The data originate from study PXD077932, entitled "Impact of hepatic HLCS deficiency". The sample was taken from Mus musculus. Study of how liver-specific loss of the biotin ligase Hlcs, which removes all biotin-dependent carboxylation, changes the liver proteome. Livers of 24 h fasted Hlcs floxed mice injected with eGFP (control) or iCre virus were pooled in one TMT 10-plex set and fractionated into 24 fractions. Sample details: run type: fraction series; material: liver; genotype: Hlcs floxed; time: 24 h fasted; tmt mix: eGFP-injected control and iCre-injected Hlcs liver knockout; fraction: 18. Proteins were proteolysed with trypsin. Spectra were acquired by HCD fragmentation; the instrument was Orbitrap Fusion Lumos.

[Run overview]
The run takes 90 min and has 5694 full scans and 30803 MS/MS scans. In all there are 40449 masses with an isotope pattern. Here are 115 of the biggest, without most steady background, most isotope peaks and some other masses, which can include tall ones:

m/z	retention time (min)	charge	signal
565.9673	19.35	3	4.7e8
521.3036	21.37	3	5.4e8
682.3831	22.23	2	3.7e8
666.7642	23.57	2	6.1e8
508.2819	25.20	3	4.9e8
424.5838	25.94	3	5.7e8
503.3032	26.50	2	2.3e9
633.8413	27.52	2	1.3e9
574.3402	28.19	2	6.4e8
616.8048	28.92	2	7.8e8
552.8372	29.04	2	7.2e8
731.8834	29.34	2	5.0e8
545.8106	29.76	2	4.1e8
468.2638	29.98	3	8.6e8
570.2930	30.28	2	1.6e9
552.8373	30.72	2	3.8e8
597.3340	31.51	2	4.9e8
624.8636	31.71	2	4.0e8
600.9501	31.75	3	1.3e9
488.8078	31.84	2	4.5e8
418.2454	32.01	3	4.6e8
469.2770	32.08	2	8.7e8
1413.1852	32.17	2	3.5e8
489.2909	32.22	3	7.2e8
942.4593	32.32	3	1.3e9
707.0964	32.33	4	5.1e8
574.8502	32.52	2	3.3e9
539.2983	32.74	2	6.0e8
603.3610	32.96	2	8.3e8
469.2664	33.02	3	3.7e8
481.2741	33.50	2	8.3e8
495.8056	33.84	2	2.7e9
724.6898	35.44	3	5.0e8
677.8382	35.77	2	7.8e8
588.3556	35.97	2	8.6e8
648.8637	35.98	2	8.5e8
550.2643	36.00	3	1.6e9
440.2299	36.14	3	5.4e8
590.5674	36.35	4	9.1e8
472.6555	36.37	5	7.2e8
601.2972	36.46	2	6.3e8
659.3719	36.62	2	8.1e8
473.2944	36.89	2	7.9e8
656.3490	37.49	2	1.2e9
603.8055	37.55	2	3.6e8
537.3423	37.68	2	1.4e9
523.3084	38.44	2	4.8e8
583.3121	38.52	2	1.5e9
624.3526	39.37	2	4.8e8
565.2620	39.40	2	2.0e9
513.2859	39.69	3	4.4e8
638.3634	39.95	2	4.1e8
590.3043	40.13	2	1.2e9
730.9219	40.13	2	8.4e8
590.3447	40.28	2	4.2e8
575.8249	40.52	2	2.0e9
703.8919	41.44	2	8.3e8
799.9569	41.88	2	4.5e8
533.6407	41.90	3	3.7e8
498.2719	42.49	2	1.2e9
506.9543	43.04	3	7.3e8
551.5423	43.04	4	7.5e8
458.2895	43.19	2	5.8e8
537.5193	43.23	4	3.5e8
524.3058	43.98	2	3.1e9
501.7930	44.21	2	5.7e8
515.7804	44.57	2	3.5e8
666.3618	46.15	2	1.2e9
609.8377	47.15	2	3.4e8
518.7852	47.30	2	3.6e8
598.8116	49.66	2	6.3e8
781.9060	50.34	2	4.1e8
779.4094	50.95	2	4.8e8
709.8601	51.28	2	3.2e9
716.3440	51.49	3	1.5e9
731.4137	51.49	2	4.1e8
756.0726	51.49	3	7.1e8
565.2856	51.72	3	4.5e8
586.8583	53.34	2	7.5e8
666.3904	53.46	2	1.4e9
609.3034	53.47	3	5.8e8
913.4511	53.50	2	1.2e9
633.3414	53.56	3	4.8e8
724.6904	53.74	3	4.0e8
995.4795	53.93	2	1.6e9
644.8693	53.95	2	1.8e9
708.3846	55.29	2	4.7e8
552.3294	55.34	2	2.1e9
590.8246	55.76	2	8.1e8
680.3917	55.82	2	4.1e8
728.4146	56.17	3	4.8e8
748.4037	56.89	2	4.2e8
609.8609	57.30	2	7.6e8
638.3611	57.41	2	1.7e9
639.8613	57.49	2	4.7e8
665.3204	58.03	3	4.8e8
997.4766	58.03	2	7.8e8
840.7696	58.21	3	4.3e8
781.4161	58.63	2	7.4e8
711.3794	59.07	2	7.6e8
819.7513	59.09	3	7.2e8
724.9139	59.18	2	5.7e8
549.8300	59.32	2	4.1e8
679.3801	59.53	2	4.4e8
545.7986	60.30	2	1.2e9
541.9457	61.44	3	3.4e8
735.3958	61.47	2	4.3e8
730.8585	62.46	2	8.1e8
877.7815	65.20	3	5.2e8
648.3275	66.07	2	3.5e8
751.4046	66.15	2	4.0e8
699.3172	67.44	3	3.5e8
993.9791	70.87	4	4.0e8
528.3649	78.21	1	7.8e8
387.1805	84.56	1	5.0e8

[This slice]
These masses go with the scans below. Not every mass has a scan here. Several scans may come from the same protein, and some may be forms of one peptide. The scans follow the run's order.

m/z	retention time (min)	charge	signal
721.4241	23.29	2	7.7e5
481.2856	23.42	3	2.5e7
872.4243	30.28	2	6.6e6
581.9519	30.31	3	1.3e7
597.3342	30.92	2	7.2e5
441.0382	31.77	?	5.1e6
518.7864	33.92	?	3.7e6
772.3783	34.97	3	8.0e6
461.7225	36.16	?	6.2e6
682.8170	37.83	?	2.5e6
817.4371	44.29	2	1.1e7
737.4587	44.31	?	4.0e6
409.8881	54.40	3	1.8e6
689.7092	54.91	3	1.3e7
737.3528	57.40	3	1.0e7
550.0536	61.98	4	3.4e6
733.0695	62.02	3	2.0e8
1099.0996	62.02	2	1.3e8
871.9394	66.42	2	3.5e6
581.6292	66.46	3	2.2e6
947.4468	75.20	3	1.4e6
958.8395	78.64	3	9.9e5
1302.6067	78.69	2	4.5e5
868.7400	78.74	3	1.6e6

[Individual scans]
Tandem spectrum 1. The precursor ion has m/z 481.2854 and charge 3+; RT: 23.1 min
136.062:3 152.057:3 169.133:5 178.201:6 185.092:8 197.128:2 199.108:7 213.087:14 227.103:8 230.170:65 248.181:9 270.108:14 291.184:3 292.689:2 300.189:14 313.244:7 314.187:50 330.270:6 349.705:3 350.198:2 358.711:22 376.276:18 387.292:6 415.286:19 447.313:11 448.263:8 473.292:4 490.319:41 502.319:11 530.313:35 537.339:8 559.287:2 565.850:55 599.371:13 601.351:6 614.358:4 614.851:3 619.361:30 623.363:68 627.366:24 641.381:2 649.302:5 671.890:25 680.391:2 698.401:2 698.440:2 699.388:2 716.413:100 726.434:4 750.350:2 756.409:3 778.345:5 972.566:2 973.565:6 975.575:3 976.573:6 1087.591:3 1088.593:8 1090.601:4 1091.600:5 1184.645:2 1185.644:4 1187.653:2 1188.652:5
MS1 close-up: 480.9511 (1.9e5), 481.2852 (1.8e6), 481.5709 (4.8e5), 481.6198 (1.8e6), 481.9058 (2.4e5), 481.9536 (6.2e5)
Candidates:
1. VPDGK(tmt)PENK(tmt), very strong
Source protein: Inorganic pyrophosphatase 2, mitochondrial (Ppa2, Q91VM9)
Identified fragments: 169.13 is a2; 185.09 is internal-PD-CO; 197.13 is b2; 199.11 is internal-PE-CO; 213.09 is internal-PD; 227.10 is internal-PE; 230.17 is cleaved tag; 270.11 is internal-PDG; 349.71 is y4-H2O++; 350.20 is y4-NH3++; 358.71 is y4++; 376.28 is y1; 387.29 is internal-GK(tmt)-CO; 415.29 is internal-GK(tmt); 448.26 is y8+++; 473.29 is y2-NH3; 490.32 is y2; 530.31 is internal-DGK(tmt); 537.34 is y5++; 565.85 is y6++; 601.35 is y3-H2O; 614.36 is y7-H2O++; 614.85 is y7-NH3++; 619.36 is y3; 623.36 is y7++; 627.37 is internal-PDGK(tmt); 641.38 is internal-GK(tmt)PE; 671.89 is y8++; 698.40 is y4-H2O; 698.44 is a5; 699.39 is y4-NH3; 716.41 is y4; 726.43 is b5

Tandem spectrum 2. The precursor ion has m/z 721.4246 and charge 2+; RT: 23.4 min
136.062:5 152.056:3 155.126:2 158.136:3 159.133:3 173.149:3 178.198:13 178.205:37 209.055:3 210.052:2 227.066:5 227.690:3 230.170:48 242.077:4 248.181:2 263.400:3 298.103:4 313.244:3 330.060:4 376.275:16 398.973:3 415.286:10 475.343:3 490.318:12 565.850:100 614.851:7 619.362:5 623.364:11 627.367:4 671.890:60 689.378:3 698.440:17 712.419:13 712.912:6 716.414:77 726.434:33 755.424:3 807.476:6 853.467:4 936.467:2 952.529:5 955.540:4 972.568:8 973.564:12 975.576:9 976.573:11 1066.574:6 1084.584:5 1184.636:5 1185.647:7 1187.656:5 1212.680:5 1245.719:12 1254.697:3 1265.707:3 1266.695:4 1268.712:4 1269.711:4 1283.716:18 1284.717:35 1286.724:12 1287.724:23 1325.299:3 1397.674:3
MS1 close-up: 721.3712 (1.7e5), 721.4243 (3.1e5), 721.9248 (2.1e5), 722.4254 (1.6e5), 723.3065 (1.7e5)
The same neutral mass as scan 1, in a different charge state and at about the same time. The peaks in common include scan 1's b5, y1, y2, y3, y4, y6++, y7++ and y8++.
Candidates:
1. VPDGK(tmt)PENK(tmt), very strong
Source protein: Inorganic pyrophosphatase 2, mitochondrial (Ppa2, Q91VM9)
Identified fragments: 230.17 is cleaved tag; 376.28 is y1; 415.29 is internal-GK(tmt); 490.32 is y2; 565.85 is y6++; 614.85 is y7-NH3++; 619.36 is y3; 623.36 is y7++; 627.37 is internal-PDGK(tmt); 671.89 is y8++; 698.44 is a5; 712.42 is parent-H2O++; 712.91 is parent-NH3++; 716.41 is y4; 726.43 is b5; 853.47 is internal-PDGK(tmt)PE; 952.53 is b7; 1066.57 is b8; 1245.72 is y7

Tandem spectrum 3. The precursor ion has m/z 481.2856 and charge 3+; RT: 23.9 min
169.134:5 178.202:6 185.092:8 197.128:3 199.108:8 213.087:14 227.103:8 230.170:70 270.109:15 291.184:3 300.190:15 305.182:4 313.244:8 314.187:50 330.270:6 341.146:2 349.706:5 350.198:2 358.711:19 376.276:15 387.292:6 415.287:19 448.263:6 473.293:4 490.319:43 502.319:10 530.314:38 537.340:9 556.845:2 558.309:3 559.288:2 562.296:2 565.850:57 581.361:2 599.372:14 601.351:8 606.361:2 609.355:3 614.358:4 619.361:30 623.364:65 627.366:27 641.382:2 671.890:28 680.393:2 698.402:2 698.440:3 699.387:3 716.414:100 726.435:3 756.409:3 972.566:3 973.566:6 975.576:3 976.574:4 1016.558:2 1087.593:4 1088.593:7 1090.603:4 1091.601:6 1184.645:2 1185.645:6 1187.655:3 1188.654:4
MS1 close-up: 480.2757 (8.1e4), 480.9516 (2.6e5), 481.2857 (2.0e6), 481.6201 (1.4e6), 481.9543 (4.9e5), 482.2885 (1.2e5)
The same neutral mass as scan 2, at another charge. The peaks in common include that scan's b5, y1, y2, y3, y4, y6++, y7++ and y8++.
Candidates:
1. VPDGK(tmt)PENK(tmt), very strong
Source protein: Inorganic pyrophosphatase 2, mitochondrial (Ppa2, Q91VM9)
Identified fragments: 169.13 is a2; 185.09 is internal-PD-CO; 197.13 is b2; 199.11 is internal-PE-CO; 213.09 is internal-PD; 227.10 is internal-PE; 230.17 is cleaved tag; 270.11 is internal-PDG; 341.15 is internal-PEN; 349.71 is y4-H2O++; 350.20 is y4-NH3++; 358.71 is y4++; 376.28 is y1; 387.29 is internal-GK(tmt)-CO; 415.29 is internal-GK(tmt); 448.26 is y8+++; 473.29 is y2-NH3; 490.32 is y2; 530.31 is internal-DGK(tmt); 537.34 is y5++; 556.85 is y6-H2O++; 565.85 is y6++; 601.35 is y3-H2O; 614.36 is y7-H2O++; 619.36 is y3; 623.36 is y7++; 627.37 is internal-PDGK(tmt); 641.38 is internal-GK(tmt)PE; 671.89 is y8++; 698.40 is y4-H2O; 698.44 is a5; 699.39 is y4-NH3; 716.41 is y4; 726.44 is b5

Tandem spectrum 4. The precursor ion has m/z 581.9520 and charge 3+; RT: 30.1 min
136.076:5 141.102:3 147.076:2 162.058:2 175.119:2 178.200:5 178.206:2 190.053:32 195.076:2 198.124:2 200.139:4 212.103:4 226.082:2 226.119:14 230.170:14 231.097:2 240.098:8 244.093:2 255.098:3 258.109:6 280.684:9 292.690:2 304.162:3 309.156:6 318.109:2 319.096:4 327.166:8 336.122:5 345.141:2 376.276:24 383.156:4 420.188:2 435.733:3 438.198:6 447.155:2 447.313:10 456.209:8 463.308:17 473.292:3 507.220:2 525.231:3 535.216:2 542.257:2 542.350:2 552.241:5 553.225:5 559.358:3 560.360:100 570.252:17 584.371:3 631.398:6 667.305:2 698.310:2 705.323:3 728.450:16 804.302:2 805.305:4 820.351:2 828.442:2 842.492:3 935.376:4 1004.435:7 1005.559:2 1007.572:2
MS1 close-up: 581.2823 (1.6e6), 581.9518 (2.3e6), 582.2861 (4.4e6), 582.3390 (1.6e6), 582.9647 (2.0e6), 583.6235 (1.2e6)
Candidates:
1. (ac)-M(ox)EQPQTENPAPSK(tmt), very strong
Source protein: Ubiquitin carboxyl-terminal hydrolase MINDY-1 (Mindy1, Q76LS9)
Identified fragments: 162.06 is a1; 190.05 is b1; 198.12 is internal-QP-CO; 212.10 is internal-NP; 226.08 is internal-EN-H2O; 226.12 is internal-QP; 230.17 is cleaved tag; 231.10 is internal-TE; 240.10 is internal-EQ-H2O; 244.09 is internal-EN; 255.10 is b2-CH4SO; 258.11 is internal-EQ; 280.68 is y3++; 309.16 is internal-PQT-H2O; 319.10 is b2; 327.17 is internal-PQT; 345.14 is internal-TEN; 376.28 is y1; 383.16 is b3-CH4SO; 447.16 is b3; 456.21 is internal-PQTE; 463.31 is y2; 542.35 is y3-H2O; 560.36 is y3; 570.25 is internal-PQTEN; 631.40 is y4; 667.31 is internal-PQTENP; 728.45 is y5; 842.49 is y6

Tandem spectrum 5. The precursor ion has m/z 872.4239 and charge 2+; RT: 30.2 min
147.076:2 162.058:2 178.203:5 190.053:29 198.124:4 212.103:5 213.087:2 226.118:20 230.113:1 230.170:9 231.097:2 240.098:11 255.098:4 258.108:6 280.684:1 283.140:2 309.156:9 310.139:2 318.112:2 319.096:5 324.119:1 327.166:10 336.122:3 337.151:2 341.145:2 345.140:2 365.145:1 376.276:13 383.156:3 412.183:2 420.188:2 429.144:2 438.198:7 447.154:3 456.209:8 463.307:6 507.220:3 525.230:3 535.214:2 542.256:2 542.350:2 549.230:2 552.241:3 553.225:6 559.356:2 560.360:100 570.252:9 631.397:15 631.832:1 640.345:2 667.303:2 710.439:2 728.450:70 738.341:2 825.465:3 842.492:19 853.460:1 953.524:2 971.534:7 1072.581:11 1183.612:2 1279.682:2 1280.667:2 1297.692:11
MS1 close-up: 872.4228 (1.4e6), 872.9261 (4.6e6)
Same neutral mass as scan 4, at another charge and at about the same time. Recurring here: that scan's b2, b3, y1, y2, y3, y4, y5 and y6.
Candidates:
1. (ac)-M(ox)EQPQTENPAPSK(tmt), very strong
Source protein: Ubiquitin carboxyl-terminal hydrolase MINDY-1 (Mindy1, Q76LS9)
Identified fragments: 162.06 is a1; 190.05 is b1; 198.12 is internal-QP-CO; 212.10 is internal-NP; 213.09 is internal-TE-H2O; 226.12 is internal-QP; 230.11 is internal-QT; 230.17 is cleaved tag; 231.10 is internal-TE; 240.10 is internal-EQ-H2O; 255.10 is b2-CH4SO; 258.11 is internal-EQ; 283.14 is internal-NPA; 309.16 is internal-PQT-H2O; 319.10 is b2; 327.17 is internal-PQT; 341.15 is internal-ENP; 345.14 is internal-TEN; 376.28 is y1; 383.16 is b3-CH4SO; 412.18 is internal-ENPA; 429.14 is b3-H2O; 447.15 is b3; 456.21 is internal-PQTE; 463.31 is y2; 542.35 is y3-H2O; 560.36 is y3; 570.25 is internal-PQTEN; 631.40 is y4; 640.35 is y10-H2O++; 667.30 is internal-PQTENP; 710.44 is y5-H2O; 728.45 is y5; 825.47 is y6-NH3; 842.49 is y6; 953.52 is y7-H2O; 971.53 is y7; 1072.58 is y8; 1183.61 is y9-NH3; 1279.68 is y10-H2O; 1280.67 is y10-NH3; 1297.69 is y10

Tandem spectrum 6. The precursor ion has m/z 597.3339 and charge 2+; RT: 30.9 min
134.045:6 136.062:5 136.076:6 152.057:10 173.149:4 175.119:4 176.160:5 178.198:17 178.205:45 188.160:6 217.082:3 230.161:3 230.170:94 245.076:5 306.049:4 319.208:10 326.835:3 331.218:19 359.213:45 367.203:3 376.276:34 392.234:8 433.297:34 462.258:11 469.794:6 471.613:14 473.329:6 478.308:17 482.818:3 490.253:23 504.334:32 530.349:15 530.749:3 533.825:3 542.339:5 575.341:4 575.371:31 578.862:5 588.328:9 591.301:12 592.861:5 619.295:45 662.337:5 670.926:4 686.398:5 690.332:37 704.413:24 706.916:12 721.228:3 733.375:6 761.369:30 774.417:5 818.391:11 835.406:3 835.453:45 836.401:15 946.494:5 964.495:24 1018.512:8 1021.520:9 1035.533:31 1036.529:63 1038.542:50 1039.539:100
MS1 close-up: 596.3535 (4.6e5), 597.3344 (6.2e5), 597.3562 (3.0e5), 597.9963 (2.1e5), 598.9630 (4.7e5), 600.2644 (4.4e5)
Candidates:
1. (tmt)-EMEAAGK(tmt), very strong
Source protein: Phosphatidylcholine translocator ABCB4 (Abcb4, P21440)
Identified fragments: 230.17 is cleaved tag; 331.22 is a1; 359.21 is b1; 376.28 is y1; 433.30 is y2; 462.26 is a2; 490.25 is b2; 504.33 is y3; 575.37 is y4; 588.33 is parent-H2O++; 591.30 is a3; 619.30 is b3; 662.34 is a4; 686.40 is y5-H2O; 690.33 is b4; 704.41 is y5; 733.38 is a5; 761.37 is b5; 818.39 is b6; 835.45 is y6

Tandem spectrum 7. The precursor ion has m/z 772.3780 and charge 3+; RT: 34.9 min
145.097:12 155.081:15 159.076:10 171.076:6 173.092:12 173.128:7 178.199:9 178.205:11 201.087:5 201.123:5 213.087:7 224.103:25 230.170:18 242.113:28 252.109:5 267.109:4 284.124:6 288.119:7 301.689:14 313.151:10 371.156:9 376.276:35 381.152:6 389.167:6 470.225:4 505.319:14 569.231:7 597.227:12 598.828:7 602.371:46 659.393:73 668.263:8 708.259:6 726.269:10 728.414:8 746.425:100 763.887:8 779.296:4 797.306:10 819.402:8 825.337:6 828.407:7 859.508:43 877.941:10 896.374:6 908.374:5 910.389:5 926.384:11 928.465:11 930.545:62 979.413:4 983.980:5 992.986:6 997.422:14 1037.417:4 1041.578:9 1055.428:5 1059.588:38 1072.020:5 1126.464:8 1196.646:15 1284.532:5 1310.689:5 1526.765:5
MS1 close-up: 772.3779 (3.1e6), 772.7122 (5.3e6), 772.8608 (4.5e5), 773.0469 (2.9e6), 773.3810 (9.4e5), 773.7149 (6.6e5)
Candidates:
1. ATSAETVESENHEALSGPEK(tmt), very strong
Source protein: Ubiquitin carboxyl-terminal hydrolase MINDY-1 (Mindy1, Q76LS9)
Identified fragments: 145.10 is a2; 155.08 is b2-H2O; 159.08 is internal-SA; 173.09 is b2; 173.13 is internal-TV-CO; 201.09 is internal-AE; 201.12 is internal-TV; 230.17 is cleaved tag; 242.11 is b3-H2O; 252.11 is internal-NH; 267.11 is internal-HE; 284.12 is internal-GPE; 288.12 is internal-SAE; 301.69 is y3++; 313.15 is b4-H2O; 371.16 is internal-SGPE; 376.28 is y1; 381.15 is internal-ENH; 389.17 is internal-TSAE; 505.32 is y2; 598.83 is y9++; 602.37 is y3; 659.39 is y4; 728.41 is y5-H2O; 746.43 is y5; 763.89 is y12++; 819.40 is y13-H2O++; 828.41 is y13++; 859.51 is y6; 877.94 is y14++; 928.47 is y15++; 930.55 is y7; 983.98 is y16-H2O++; 992.99 is y16++; 1041.58 is y8-H2O; 1059.59 is y8; 1072.02 is y18++; 1196.65 is y9; 1310.69 is y10; 1526.77 is y12

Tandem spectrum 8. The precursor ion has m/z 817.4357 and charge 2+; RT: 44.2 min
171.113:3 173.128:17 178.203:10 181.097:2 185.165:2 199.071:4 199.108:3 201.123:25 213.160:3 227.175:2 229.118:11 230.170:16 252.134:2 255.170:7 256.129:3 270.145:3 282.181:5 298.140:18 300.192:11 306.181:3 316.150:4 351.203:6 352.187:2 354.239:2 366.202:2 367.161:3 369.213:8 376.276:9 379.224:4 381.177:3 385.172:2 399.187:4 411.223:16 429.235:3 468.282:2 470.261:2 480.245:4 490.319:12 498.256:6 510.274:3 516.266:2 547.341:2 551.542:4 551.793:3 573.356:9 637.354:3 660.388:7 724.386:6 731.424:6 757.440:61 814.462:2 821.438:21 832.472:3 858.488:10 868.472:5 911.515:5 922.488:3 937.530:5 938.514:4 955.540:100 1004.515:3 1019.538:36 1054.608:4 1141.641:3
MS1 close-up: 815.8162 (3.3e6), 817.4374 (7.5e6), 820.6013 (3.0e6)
Candidates:
1. SLVESVPTPSM(ox)NK(tmt), very strong
Source protein: Inorganic pyrophosphatase 2, mitochondrial (Ppa2, Q91VM9)
Identified fragments: 173.13 is a2; 201.12 is b2; 230.17 is cleaved tag; 282.18 is b3-H2O; 298.14 is internal-VES-H2O; 300.19 is b3; 316.15 is internal-VES; 376.28 is y1; 411.22 is b4-H2O; 429.24 is b4; 490.32 is y2; 498.26 is b5-H2O; 510.27 is y7++; 516.27 is b5; 573.36 is y3-CH4SO; 637.35 is y3; 660.39 is y4-CH4SO; 724.39 is y4; 757.44 is y5-CH4SO; 821.44 is y5; 858.49 is y6-CH4SO; 922.49 is y6; 955.54 is y7-CH4SO; 1019.54 is y7; 1054.61 is y8-CH4SO; 1141.64 is y9-CH4SO

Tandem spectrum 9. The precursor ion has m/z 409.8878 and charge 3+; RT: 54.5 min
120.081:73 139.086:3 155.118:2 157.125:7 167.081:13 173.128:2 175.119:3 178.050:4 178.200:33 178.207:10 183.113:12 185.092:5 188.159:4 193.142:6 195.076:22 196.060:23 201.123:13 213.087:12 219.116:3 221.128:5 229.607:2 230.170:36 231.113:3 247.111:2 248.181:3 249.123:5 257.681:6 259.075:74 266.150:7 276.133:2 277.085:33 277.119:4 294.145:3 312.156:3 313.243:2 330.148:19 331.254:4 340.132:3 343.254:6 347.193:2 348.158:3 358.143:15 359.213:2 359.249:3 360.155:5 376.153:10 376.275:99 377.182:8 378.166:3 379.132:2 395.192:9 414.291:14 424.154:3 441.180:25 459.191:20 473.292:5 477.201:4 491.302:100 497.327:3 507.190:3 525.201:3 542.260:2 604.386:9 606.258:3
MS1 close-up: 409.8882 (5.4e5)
Candidates:
1. EM(ox)VTFLDK(tmt), very strong
Source protein: Bifunctional epoxide hydrolase 2 (Ephx2, P34914)
Identified fragments: 120.08 is immonium F; 173.13 is internal-VT-CO; 183.11 is internal-VT-H2O; 201.12 is internal-VT; 213.09 is b2-CH4SO; 219.12 is internal-M(ox)V-CO; 221.13 is internal-TF-CO; 230.17 is cleaved tag; 231.11 is internal-TF-H2O; 247.11 is internal-M(ox)V; 249.12 is internal-TF; 259.08 is b2-H2O; 277.09 is b2; 312.16 is b3-CH4SO; 348.16 is a3; 358.14 is b3-H2O; 359.25 is y1-NH3; 376.15 is b3; 376.28 is y1; 459.19 is b4-H2O; 473.29 is y2-H2O; 477.20 is b4; 491.30 is y2; 604.39 is y3; 606.26 is b5-H2O

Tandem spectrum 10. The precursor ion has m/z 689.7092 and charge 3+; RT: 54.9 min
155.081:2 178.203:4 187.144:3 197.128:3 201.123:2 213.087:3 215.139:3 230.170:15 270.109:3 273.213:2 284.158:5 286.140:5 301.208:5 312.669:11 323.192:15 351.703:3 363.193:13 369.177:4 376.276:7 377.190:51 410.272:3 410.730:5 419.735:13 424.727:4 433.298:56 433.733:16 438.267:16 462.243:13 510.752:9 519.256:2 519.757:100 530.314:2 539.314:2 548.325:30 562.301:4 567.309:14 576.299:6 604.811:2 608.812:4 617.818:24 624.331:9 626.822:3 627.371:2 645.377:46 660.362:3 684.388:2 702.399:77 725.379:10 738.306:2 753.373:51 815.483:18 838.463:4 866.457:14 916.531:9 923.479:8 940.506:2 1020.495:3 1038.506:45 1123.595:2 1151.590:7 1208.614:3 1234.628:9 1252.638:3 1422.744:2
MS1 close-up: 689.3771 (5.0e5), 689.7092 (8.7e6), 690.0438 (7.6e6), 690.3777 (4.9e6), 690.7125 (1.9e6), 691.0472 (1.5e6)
Candidates:
1. (tmt)-AHEGEIGDLTLGPDGK(tmt), very strong
Source protein: Guanine nucleotide-exchange factor SEC12 (Preb, Q9WUQ2)
Identified fragments: 155.08 is internal-GP; 187.14 is internal-LT-CO; 197.13 is internal-LT-H2O; 213.09 is internal-PD; 215.14 is internal-LT; 230.17 is cleaved tag; 270.11 is internal-GPD; 273.21 is a1; 284.16 is b3++; 286.14 is internal-IGD; 301.21 is b1; 312.67 is b4++; 323.19 is y4++; 351.70 is y5++; 376.28 is y1; 377.19 is b5++; 410.27 is a2; 424.73 is b6-H2O++; 433.30 is y2; 433.73 is b6++; 438.27 is b2; 462.24 is b7++; 510.75 is b8-H2O++; 519.76 is b8++; 530.31 is y3-H2O; 539.31 is a3; 548.33 is y3; 567.31 is b3; 576.30 is b9++; 617.82 is b10-H2O++; 624.33 is b4; 626.82 is b10++; 627.37 is y4-H2O; 645.38 is y4; 684.39 is y5-H2O; 702.40 is y5; 725.38 is a5; 753.37 is b5; 815.48 is y6; 838.46 is a6; 866.46 is b6; 916.53 is y7; 923.48 is b7; 1020.50 is b8-H2O; 1038.51 is b8; 1123.60 is a9; 1151.59 is b9; 1234.63 is b10-H2O; 1252.64 is b10; 1422.74 is b12

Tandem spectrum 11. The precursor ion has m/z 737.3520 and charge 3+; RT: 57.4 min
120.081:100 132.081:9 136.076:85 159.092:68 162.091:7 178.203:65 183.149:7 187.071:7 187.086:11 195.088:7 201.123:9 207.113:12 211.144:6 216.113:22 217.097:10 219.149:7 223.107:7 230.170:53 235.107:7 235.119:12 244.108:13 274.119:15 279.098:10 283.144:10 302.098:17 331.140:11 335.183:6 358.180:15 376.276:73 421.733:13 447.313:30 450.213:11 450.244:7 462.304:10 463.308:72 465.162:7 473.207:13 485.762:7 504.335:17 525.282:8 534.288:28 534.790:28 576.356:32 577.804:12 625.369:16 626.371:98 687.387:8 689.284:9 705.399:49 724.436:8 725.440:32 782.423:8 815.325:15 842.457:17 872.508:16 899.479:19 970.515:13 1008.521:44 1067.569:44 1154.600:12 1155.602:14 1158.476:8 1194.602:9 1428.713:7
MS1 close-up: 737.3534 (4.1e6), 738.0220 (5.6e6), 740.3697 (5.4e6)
Candidates: none found

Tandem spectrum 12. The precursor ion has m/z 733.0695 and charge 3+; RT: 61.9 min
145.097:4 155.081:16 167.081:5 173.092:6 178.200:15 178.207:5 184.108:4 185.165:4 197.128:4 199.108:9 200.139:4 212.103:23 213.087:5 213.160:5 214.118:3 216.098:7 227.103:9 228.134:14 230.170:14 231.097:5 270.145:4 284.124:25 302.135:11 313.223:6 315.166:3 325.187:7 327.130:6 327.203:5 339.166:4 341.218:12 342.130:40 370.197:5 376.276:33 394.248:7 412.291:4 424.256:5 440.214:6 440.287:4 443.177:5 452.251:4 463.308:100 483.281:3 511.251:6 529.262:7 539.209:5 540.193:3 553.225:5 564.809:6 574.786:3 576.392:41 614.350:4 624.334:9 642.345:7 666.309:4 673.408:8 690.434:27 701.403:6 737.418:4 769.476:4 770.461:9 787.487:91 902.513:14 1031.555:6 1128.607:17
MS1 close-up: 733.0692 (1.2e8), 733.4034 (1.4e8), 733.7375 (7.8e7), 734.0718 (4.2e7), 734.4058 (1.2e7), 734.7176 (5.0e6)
Candidates:
1. ATEIGGILVNTPEDPNLSK(tmt), very strong
Source protein: Bifunctional epoxide hydrolase 2 (Ephx2, P34914)
Identified fragments: 145.10 is a2; 155.08 is b2-H2O; 173.09 is b2; 184.11 is internal-PN-CO; 185.17 is internal-LV-CO; 199.11 is internal-TP; 200.14 is internal-NL-CO; 212.10 is internal-PN; 213.09 is internal-DP; 213.16 is internal-LV; 214.12 is internal-VN; 216.10 is internal-NT; 227.10 is internal-PE; 228.13 is internal-NL; 230.17 is cleaved tag; 231.10 is internal-TE; 284.12 is b3-H2O; 302.14 is b3; 315.17 is internal-VNT; 325.19 is internal-PNL; 327.13 is internal-DPN; 327.20 is internal-LVN; 341.22 is internal-IGGI; 342.13 is internal-PED; 376.28 is y1; 394.25 is y5++; 440.21 is internal-DPNL; 440.29 is internal-ILVN; 443.18 is internal-TPED; 463.31 is y2; 511.25 is b6-H2O; 529.26 is b6; 553.23 is internal-PEDPN; 564.81 is y8++; 576.39 is y3; 614.35 is a7; 624.33 is b7-H2O; 642.35 is b7; 666.31 is internal-PEDPNL; 673.41 is y4-NH3; 690.43 is y4; 737.42 is b8-H2O; 769.48 is y5-H2O; 770.46 is y5-NH3; 787.49 is y5; 902.51 is y6; 1031.56 is y7; 1128.61 is y8

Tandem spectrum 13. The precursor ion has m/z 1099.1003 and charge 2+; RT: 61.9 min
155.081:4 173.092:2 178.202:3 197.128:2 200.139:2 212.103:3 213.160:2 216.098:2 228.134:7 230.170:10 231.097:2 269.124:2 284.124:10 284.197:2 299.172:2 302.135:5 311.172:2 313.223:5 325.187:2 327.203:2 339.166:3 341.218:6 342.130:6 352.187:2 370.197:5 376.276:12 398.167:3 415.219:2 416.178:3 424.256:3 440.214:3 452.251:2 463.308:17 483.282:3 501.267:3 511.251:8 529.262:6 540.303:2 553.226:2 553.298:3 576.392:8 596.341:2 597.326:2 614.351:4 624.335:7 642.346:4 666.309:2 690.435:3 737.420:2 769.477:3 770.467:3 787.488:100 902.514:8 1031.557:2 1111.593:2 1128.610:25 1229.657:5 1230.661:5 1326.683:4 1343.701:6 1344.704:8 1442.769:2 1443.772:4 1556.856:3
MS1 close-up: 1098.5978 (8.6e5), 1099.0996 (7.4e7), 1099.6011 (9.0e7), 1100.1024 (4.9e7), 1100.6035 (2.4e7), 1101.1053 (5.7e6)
Same neutral mass as scan 12, in a different charge state and at about the same time. Recurring here: that scan's y1, y2, y3, y4, y5, y6, y7 and y8.
Candidates:
1. ATEIGGILVNTPEDPNLSK(tmt), very strong
Source protein: Bifunctional epoxide hydrolase 2 (Ephx2, P34914)
Identified fragments: 155.08 is b2-H2O; 173.09 is b2; 200.14 is internal-NL-CO; 212.10 is internal-PN; 213.16 is internal-LV; 216.10 is internal-NT; 228.13 is internal-NL; 230.17 is cleaved tag; 231.10 is internal-TE; 284.12 is b3-H2O; 284.20 is internal-GIL; 302.14 is b3; 325.19 is internal-PNL; 327.20 is internal-LVN; 341.22 is internal-IGGI; 342.13 is internal-PED; 376.28 is y1; 415.22 is b4; 440.21 is internal-DPNL; 463.31 is y2; 501.27 is a6; 511.25 is b6-H2O; 529.26 is b6; 553.23 is internal-PEDPN; 576.39 is y3; 614.35 is a7; 624.34 is b7-H2O; 642.35 is b7; 666.31 is internal-PEDPNL; 690.44 is y4; 737.42 is b8-H2O; 769.48 is y5-H2O; 770.47 is y5-NH3; 787.49 is y5; 902.51 is y6; 1031.56 is y7; 1111.59 is y8-NH3; 1128.61 is y8; 1229.66 is y9; 1230.66 is y9 isotope; 1326.68 is y10-NH3; 1343.70 is y10; 1344.70 is y10 isotope; 1442.77 is y11

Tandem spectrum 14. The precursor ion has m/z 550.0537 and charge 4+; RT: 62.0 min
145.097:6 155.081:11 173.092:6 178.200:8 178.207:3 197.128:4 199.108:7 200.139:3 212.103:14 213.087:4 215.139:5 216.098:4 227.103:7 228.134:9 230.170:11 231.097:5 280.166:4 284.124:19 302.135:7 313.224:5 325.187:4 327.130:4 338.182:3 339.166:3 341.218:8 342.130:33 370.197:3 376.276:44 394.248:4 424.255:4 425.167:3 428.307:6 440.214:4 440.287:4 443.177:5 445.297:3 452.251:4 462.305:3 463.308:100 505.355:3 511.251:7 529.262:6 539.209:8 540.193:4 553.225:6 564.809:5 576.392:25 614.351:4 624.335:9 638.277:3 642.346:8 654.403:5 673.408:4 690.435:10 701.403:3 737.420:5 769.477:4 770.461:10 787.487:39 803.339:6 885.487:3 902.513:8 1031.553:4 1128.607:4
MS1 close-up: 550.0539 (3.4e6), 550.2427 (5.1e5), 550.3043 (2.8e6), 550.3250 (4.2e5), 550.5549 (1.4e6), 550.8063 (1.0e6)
The same neutral mass as scan 13, at another charge and at about the same time. The peaks in common include scan 13's y1, y2, y3, y4, y5, y6, y7 and y8.
Candidates:
1. ATEIGGILVNTPEDPNLSK(tmt), very strong
Source protein: Bifunctional epoxide hydrolase 2 (Ephx2, P34914)
Identified fragments: 145.10 is a2; 155.08 is b2-H2O; 173.09 is b2; 199.11 is internal-TP; 200.14 is internal-NL-CO; 212.10 is internal-PN; 213.09 is internal-DP; 216.10 is internal-NT; 227.10 is internal-PE; 228.13 is internal-NL; 230.17 is cleaved tag; 231.10 is internal-TE; 284.12 is b3-H2O; 302.14 is b3; 325.19 is internal-PNL; 327.13 is internal-DPN; 341.22 is internal-IGGI; 342.13 is internal-PED; 376.28 is y1; 394.25 is y5++; 440.21 is internal-DPNL; 440.29 is internal-ILVN; 443.18 is internal-TPED; 445.30 is y2-H2O; 463.31 is y2; 511.25 is b6-H2O; 529.26 is b6; 553.23 is internal-PEDPN; 564.81 is y8++; 576.39 is y3; 614.35 is a7; 624.34 is b7-H2O; 642.35 is b7; 673.41 is y4-NH3; 690.44 is y4; 737.42 is b8-H2O; 769.48 is y5-H2O; 770.46 is y5-NH3; 787.49 is y5; 885.49 is y6-NH3; 902.51 is y6; 1031.55 is y7; 1128.61 is y8

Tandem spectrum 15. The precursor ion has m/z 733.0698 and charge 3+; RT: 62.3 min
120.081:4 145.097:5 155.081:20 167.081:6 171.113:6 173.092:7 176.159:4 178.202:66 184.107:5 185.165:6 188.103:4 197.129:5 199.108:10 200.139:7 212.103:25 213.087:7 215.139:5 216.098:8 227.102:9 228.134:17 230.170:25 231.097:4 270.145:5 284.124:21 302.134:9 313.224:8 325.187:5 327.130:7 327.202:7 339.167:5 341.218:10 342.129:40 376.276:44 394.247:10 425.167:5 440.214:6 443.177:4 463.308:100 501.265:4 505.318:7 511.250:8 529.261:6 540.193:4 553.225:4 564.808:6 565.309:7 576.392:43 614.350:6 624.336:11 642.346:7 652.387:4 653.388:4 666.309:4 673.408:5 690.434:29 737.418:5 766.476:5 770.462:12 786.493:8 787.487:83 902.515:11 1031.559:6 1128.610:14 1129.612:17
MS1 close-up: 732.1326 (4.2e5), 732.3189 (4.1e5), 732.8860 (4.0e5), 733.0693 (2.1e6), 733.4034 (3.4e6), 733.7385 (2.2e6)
The same precursor as scan 12 and at about the same time. Shared peaks include that scan's y3, y4, y5, y5++, y6, y7, y8 and y8++.
Candidates:
1. ATEIGGILVNTPEDPNLSK(tmt), very strong
Source protein: Bifunctional epoxide hydrolase 2 (Ephx2, P34914)
Identified fragments: 145.10 is a2; 155.08 is b2-H2O; 171.11 is internal-IG; 173.09 is b2; 184.11 is internal-PN-CO; 188.10 is internal-NT-CO; 199.11 is internal-TP; 200.14 is internal-NL-CO; 212.10 is internal-PN; 213.09 is internal-DP; 216.10 is internal-NT; 227.10 is internal-PE; 228.13 is internal-NL; 230.17 is cleaved tag; 231.10 is internal-TE; 284.12 is b3-H2O; 302.13 is b3; 325.19 is internal-PNL; 327.13 is internal-DPN; 327.20 is internal-LVN; 341.22 is internal-IGGI; 342.13 is internal-PED; 376.28 is y1; 394.25 is y5++; 440.21 is internal-DPNL; 443.18 is internal-TPED; 463.31 is y2; 501.27 is a6; 511.25 is b6-H2O; 529.26 is b6; 553.23 is internal-PEDPN; 564.81 is y8++; 565.31 is y8++ isotope; 576.39 is y3; 614.35 is a7; 624.34 is b7-H2O; 642.35 is b7; 666.31 is internal-PEDPNL; 673.41 is y4-NH3; 690.43 is y4; 737.42 is b8-H2O; 770.46 is y5-NH3; 787.49 is y5; 902.52 is y6; 1031.56 is y7; 1128.61 is y8; 1129.61 is y8 isotope

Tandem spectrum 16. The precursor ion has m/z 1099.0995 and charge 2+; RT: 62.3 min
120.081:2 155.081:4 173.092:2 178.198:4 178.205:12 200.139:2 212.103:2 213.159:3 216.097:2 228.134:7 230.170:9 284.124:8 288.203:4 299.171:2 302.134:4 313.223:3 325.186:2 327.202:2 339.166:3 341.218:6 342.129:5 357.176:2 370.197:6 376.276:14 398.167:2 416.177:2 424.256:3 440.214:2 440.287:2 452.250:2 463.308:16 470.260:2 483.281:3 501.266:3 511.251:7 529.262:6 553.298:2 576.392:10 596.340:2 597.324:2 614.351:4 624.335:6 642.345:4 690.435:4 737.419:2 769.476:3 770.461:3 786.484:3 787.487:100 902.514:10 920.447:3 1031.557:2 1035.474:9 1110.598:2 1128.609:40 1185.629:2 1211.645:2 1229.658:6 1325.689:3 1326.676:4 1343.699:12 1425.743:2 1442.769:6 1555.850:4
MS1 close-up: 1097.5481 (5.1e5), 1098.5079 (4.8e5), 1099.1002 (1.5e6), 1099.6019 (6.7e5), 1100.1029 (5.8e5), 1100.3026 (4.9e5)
Same neutral mass as scan 14, at another charge and at about the same time. The peaks in common include that scan's y1, y2, y3, y4, y5, y6, y7 and y8.
Candidates:
1. ATEIGGILVNTPEDPNLSK(tmt), very strong
Source protein: Bifunctional epoxide hydrolase 2 (Ephx2, P34914)
Identified fragments: 155.08 is b2-H2O; 173.09 is b2; 200.14 is internal-NL-CO; 212.10 is internal-PN; 213.16 is internal-LV; 216.10 is internal-NT; 228.13 is internal-NL; 230.17 is cleaved tag; 284.12 is b3-H2O; 302.13 is b3; 325.19 is internal-PNL; 327.20 is internal-LVN; 341.22 is internal-IGGI; 342.13 is internal-PED; 357.18 is internal-EIGG; 376.28 is y1; 440.21 is internal-DPNL; 440.29 is internal-ILVN; 463.31 is y2; 501.27 is a6; 511.25 is b6-H2O; 529.26 is b6; 576.39 is y3; 614.35 is a7; 624.34 is b7-H2O; 642.35 is b7; 690.44 is y4; 737.42 is b8-H2O; 769.48 is y5-H2O; 770.46 is y5-NH3; 787.49 is y5; 902.51 is y6; 1031.56 is y7; 1110.60 is y8-H2O; 1128.61 is y8; 1211.65 is y9-H2O; 1229.66 is y9; 1325.69 is y10-H2O; 1326.68 is y10-NH3; 1343.70 is y10; 1425.74 is y11-NH3; 1442.77 is y11; 1555.85 is y12

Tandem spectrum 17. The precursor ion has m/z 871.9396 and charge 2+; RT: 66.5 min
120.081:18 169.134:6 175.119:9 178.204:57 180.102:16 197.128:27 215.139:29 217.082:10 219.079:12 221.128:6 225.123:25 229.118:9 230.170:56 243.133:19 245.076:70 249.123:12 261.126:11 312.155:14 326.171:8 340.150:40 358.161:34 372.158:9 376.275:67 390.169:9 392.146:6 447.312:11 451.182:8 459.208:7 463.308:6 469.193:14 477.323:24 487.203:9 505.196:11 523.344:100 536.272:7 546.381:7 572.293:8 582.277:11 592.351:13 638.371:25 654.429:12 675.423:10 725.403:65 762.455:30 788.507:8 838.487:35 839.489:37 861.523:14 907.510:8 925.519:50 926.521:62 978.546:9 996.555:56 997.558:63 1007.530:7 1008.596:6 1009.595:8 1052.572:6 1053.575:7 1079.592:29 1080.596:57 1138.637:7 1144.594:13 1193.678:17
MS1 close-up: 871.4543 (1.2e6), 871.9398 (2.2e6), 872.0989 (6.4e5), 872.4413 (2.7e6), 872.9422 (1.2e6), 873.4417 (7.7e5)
Candidates:
1. ELDELM(ox)ASLSDFK(tmt), very strong
Source protein: Paxillin (Pxn, Q8VI36)
Identified fragments: 120.08 is immonium F; 215.14 is a2; 217.08 is internal-DE-CO; 219.08 is internal-M(ox)A; 225.12 is b2-H2O; 229.12 is internal-LD; 230.17 is cleaved tag; 243.13 is b2; 245.08 is internal-DE; 261.13 is internal-LM(ox); 340.15 is b3-H2O; 358.16 is b3; 372.16 is internal-ELM(ox)-H2O; 376.28 is y1; 390.17 is internal-ELM(ox); 459.21 is a4; 469.19 is b4-H2O; 487.20 is b4; 505.20 is internal-DELM(ox); 523.34 is y2; 582.28 is b5-H2O; 638.37 is y3; 725.40 is y4; 838.49 is y5; 839.49 is y5 isotope; 907.51 is y6-H2O; 925.52 is y6; 978.55 is y7-H2O; 996.56 is y7; 997.56 is y7 isotope; 1079.59 is y8-CH4SO

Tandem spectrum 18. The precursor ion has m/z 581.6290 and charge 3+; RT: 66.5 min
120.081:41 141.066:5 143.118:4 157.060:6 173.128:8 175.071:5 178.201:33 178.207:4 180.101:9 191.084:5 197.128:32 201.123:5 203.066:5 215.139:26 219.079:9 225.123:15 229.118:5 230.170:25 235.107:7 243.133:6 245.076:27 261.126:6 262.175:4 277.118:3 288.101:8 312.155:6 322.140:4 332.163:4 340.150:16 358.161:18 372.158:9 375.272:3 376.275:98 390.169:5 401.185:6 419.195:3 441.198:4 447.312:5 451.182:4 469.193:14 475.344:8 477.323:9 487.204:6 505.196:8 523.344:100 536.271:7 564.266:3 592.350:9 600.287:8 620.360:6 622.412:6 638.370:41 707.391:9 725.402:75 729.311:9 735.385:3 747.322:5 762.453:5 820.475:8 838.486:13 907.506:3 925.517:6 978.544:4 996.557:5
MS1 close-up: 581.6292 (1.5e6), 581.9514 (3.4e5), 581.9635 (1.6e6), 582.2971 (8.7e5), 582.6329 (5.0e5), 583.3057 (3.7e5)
The same neutral mass as scan 17, at another charge and at about the same time. The peaks in common include scan 17's b4, y1, y2, y3, y4, y5, y6 and y7.
Candidates:
1. ELDELM(ox)ASLSDFK(tmt), very strong
Source protein: Paxillin (Pxn, Q8VI36)
Identified fragments: 120.08 is immonium F; 173.13 is internal-SL-CO; 175.07 is internal-SD-CO; 191.08 is internal-M(ox)A-CO; 201.12 is internal-SL; 203.07 is internal-SD; 215.14 is a2; 219.08 is internal-M(ox)A; 225.12 is b2-H2O; 229.12 is internal-LD; 230.17 is cleaved tag; 243.13 is b2; 245.08 is internal-DE; 261.13 is internal-LM(ox); 262.18 is y2++; 332.16 is internal-LM(ox)A; 340.15 is b3-H2O; 358.16 is b3; 372.16 is internal-ELM(ox)-H2O; 376.28 is y1; 390.17 is internal-ELM(ox); 419.20 is internal-LM(ox)AS; 469.19 is b4-H2O; 487.20 is b4; 505.20 is internal-DELM(ox); 523.34 is y2; 600.29 is b5; 620.36 is y3-H2O; 638.37 is y3; 707.39 is y4-H2O; 725.40 is y4; 729.31 is b6-H2O; 747.32 is b6; 820.48 is y5-H2O; 838.49 is y5; 907.51 is y6-H2O; 925.52 is y6; 978.54 is y7-H2O; 996.56 is y7

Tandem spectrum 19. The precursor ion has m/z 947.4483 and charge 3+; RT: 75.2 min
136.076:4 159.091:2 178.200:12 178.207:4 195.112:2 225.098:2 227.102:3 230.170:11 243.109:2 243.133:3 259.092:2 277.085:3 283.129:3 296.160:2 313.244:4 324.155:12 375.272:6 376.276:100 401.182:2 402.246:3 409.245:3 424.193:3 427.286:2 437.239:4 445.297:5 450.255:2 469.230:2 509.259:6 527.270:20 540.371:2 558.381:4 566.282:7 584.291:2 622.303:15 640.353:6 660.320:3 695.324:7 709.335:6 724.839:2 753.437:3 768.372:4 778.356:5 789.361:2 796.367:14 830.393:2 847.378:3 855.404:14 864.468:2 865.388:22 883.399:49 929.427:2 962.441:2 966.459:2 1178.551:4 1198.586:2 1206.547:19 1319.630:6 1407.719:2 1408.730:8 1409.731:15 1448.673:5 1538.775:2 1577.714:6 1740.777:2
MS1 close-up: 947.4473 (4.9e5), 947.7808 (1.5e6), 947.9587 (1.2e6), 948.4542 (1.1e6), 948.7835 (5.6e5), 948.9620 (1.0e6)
Candidates:
1. (tmt)-GYGDSSSPPEIEEYAM(ox)ELLC(triox)K(tmt), strong
Source protein: Bifunctional epoxide hydrolase 2 (Ephx2, P34914)
Identified fragments: 136.08 is immonium Y; 195.11 is internal-PP; 227.10 is internal-PE; 230.17 is cleaved tag; 243.13 is internal-EI; 259.09 is internal-EE; 277.09 is internal-M(ox)E; 324.16 is internal-PPE; 376.28 is y1; 437.24 is internal-PPEI; 450.26 is b2; 469.23 is internal-PEIE; 509.26 is y2-H2O; 527.27 is y2; 566.28 is internal-PPEIE; 622.30 is b4; 640.35 is y3; 695.32 is internal-PPEIEE; 709.34 is b5; 753.44 is y4; 768.37 is a6; 778.36 is b6-H2O; 796.37 is b6; 855.40 is a7; 864.47 is y5-H2O; 865.39 is b7-H2O; 883.40 is b7; 962.44 is b8-H2O; 1178.55 is a10; 1206.55 is b10; 1319.63 is b11; 1448.67 is b12; 1577.71 is b13; 1740.78 is b14

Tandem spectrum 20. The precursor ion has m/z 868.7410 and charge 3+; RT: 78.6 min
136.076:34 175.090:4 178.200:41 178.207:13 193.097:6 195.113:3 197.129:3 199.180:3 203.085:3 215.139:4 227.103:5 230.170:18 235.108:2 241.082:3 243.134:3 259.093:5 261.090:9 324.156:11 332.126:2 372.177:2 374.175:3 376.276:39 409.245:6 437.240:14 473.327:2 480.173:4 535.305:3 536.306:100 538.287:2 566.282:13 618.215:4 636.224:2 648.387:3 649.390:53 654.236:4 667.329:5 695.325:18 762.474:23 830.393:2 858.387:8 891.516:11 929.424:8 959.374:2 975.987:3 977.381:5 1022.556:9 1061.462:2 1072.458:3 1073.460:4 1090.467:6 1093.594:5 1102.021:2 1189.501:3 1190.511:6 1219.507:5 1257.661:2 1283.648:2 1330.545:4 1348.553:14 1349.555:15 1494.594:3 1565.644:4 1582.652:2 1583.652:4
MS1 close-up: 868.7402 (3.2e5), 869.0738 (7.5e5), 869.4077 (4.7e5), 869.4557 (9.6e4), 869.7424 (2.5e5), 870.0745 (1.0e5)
Candidates:
1. GYGDSSSPPEIEEYAMELLC(cam)K(tmt), very strong
Source protein: Bifunctional epoxide hydrolase 2 (Ephx2, P34914)
Identified fragments: 136.08 is immonium Y; 175.09 is internal-AM-CO; 193.10 is a2; 195.11 is internal-PP; 203.09 is internal-AM; 215.14 is internal-EI-CO; 227.10 is internal-PE; 230.17 is cleaved tag; 235.11 is internal-YA; 241.08 is internal-EE-H2O; 243.13 is internal-EI; 259.09 is internal-EE; 261.09 is internal-ME; 324.16 is internal-PPE; 332.13 is internal-AME; 372.18 is internal-EIE; 374.18 is internal-MEL; 376.28 is y1; 437.24 is internal-PPEI; 480.17 is b5; 536.31 is y2; 566.28 is internal-PPEIE; 636.22 is b7-H2O; 649.39 is y3; 654.24 is b7; 695.33 is internal-PPEIEE; 762.47 is y4; 891.52 is y5; 959.37 is b10-H2O; 975.99 is y14++; 977.38 is b10; 1022.56 is y6; 1072.46 is b11-H2O; 1073.46 is b11-H2O isotope; 1090.47 is b11; 1093.59 is y7; 1219.51 is b12; 1330.55 is b13-H2O; 1348.55 is b13; 1349.56 is b13 isotope; 1582.65 is b15; 1583.65 is b15 isotope

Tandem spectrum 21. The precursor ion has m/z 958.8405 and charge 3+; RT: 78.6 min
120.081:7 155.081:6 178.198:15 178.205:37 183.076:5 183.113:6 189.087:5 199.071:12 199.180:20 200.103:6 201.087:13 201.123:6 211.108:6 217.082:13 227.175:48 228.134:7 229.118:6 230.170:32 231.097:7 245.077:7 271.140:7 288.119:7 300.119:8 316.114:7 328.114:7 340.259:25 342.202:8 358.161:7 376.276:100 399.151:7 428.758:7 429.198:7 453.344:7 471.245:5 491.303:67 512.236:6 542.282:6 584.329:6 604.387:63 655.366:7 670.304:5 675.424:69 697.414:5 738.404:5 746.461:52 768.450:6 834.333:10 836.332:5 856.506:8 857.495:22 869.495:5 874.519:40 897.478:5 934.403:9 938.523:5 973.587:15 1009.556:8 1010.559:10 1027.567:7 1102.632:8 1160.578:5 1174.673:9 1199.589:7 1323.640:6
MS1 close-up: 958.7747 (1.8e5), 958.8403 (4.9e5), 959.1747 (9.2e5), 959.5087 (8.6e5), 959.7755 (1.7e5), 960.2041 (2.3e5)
Candidates:
1. ILLLDEATSALDTESEAEVQAALDK(tmt), very strong
Source protein: Phosphatidylcholine translocator ABCB4 (Abcb4, P21440)
Identified fragments: 183.08 is internal-EA-H2O; 189.09 is internal-TS; 199.07 is internal-DT-H2O; 199.18 is a2; 200.10 is internal-QA; 201.09 is internal-EA; 201.12 is internal-LD-CO; 217.08 is internal-DT; 227.18 is b2; 228.13 is internal-VQ; 229.12 is internal-LD; 230.17 is cleaved tag; 231.10 is internal-TE; 245.08 is internal-DE; 271.14 is internal-QAA; 288.12 is internal-SEA; 316.11 is internal-DEA; 340.26 is b3; 342.20 is internal-LLD; 358.16 is internal-LDE; 376.28 is y1; 428.76 is y6-H2O++; 429.20 is internal-LDEA; 453.34 is b4; 471.25 is internal-LLDE; 491.30 is y2; 604.39 is y3; 675.42 is y4; 697.41 is b6; 746.46 is y5; 768.45 is b7; 856.51 is y6-H2O; 857.50 is y6-NH3; 869.50 is b8; 874.52 is y6; 938.52 is b9-H2O; 973.59 is y7; 1009.56 is b10-H2O; 1027.57 is b10; 1102.63 is y8

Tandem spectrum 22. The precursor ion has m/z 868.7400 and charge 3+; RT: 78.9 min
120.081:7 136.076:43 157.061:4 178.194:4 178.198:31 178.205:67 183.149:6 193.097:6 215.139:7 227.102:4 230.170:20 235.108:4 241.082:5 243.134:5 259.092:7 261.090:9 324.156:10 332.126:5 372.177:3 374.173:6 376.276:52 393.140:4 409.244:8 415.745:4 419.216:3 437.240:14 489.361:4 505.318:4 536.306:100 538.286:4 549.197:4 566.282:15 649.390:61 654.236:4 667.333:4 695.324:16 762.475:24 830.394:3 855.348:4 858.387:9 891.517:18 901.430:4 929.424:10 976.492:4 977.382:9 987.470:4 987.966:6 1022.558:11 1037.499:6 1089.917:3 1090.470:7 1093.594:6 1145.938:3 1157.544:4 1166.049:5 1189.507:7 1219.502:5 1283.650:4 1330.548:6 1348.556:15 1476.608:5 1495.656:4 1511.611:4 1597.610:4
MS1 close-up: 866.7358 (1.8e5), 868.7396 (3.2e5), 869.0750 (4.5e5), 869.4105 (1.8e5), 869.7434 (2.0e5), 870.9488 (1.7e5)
The same precursor as scan 20 and at about the same time. The peaks in common include scan 20's b13, y1, y2, y3, y4, y5, y6 and y7.
Candidates:
1. GYGDSSSPPEIEEYAMELLC(cam)K(tmt), very strong
Source protein: Bifunctional epoxide hydrolase 2 (Ephx2, P34914)
Identified fragments: 136.08 is immonium Y; 193.10 is a2; 215.14 is internal-EI-CO; 227.10 is internal-PE; 230.17 is cleaved tag; 235.11 is internal-YA; 241.08 is internal-EE-H2O; 243.13 is internal-EI; 259.09 is internal-EE; 261.09 is internal-ME; 324.16 is internal-PPE; 332.13 is internal-AME; 372.18 is internal-EIE; 374.17 is internal-MEL; 376.28 is y1; 393.14 is b4; 437.24 is internal-PPEI; 536.31 is y2; 549.20 is b6-H2O; 566.28 is internal-PPEIE; 649.39 is y3; 654.24 is b7; 695.32 is internal-PPEIEE; 762.48 is y4; 891.52 is y5; 977.38 is b10; 1022.56 is y6; 1090.47 is b11; 1093.59 is y7; 1219.50 is b12; 1330.55 is b13-H2O; 1348.56 is b13; 1511.61 is b14

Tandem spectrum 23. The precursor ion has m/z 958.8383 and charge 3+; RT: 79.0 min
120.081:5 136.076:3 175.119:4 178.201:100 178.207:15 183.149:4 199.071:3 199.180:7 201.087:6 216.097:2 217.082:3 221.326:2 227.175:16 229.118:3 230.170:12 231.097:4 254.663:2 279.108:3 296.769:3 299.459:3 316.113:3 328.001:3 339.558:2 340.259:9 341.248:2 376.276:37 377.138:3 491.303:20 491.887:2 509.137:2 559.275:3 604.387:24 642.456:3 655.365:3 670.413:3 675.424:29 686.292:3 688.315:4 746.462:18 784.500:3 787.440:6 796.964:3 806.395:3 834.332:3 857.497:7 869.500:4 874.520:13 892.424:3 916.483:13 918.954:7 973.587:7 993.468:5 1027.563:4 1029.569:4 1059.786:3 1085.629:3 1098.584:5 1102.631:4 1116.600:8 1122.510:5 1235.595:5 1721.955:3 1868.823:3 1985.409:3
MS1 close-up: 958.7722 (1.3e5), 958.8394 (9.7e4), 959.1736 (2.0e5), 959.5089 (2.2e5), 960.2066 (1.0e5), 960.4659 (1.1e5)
Same precursor as scan 21 and at about the same time. Shared peaks include scan 21's y1, y2, y3, y4, y5, y6, y7 and y8.
Candidates:
1. ILLLDEATSALDTESEAEVQAALDK(tmt), very strong
Source protein: Phosphatidylcholine translocator ABCB4 (Abcb4, P21440)
Identified fragments: 199.18 is a2; 227.18 is b2; 230.17 is cleaved tag; 316.11 is internal-DEA; 340.26 is b3; 376.28 is y1; 491.30 is y2; 604.39 is y3; 675.42 is y4; 746.46 is y5; 857.50 is y6-NH3; 869.50 is b8; 874.52 is y6; 973.59 is y7; 1027.56 is b10; 1102.63 is y8

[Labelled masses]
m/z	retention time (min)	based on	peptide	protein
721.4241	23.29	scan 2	VPDGK(tmt)PENK(tmt)	Ppa2
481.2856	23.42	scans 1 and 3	VPDGK(tmt)PENK(tmt)	Ppa2
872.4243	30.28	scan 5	(ac)-M(ox)EQPQTENPAPSK(tmt)	Mindy1
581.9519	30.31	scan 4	(ac)-M(ox)EQPQTENPAPSK(tmt)	Mindy1
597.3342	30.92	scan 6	(tmt)-EMEAAGK(tmt)	Abcb4
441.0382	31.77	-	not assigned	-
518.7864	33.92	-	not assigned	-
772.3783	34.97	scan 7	ATSAETVESENHEALSGPEK(tmt)	Mindy1
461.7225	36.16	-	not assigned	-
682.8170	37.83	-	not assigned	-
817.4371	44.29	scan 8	SLVESVPTPSM(ox)NK(tmt)	Ppa2
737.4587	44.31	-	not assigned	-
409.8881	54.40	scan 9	EM(ox)VTFLDK(tmt)	Ephx2
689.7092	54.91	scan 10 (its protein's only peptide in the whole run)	(tmt)-AHEGEIGDLTLGPDGK(tmt)	Preb (rests on one peptide)
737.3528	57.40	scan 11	not assigned	-
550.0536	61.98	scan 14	ATEIGGILVNTPEDPNLSK(tmt)	Ephx2
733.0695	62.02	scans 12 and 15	ATEIGGILVNTPEDPNLSK(tmt)	Ephx2
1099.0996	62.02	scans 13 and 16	ATEIGGILVNTPEDPNLSK(tmt)	Ephx2
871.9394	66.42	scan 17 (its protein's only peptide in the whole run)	ELDELM(ox)ASLSDFK(tmt)	Pxn (rests on one peptide)
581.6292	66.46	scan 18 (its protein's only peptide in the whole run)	ELDELM(ox)ASLSDFK(tmt)	Pxn (rests on one peptide)
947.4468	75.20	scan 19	(tmt)-GYGDSSSPPEIEEYAM(ox)ELLC(triox)K(tmt)	Ephx2
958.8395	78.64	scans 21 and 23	ILLLDEATSALDTESEAEVQAALDK(tmt)	Abcb4
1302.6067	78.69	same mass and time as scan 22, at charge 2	GYGDSSSPPEIEEYAMELLC(cam)K(tmt)	Ephx2
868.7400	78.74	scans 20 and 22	GYGDSSSPPEIEEYAMELLC(cam)K(tmt)	Ephx2

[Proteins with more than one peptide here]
- Scans 1, 2, 3 and 8: 2 peptides of Inorganic pyrophosphatase 2, mitochondrial (Ppa2, Q91VM9). These scans cover residues 238-246 and 304-316 of its 330 residues.
- Scans 4, 5 and 7: 2 peptides of Ubiquitin carboxyl-terminal hydrolase MINDY-1 (Mindy1, Q76LS9). These scans cover residues 1-33 of its 468 residues.
- Scans 6, 21 and 23: 2 peptides of Phosphatidylcholine translocator ABCB4 (Abcb4, P21440). These scans cover residues 550-574 and 885-891 of its 1276 residues.
- Scans 9, 12, 13, 14, 15, 16, 19, 20 and 22: 3 peptides of Bifunctional epoxide hydrolase 2 (Ephx2, P34914). These scans cover residues 293-321 and 421-439 of its 554 residues.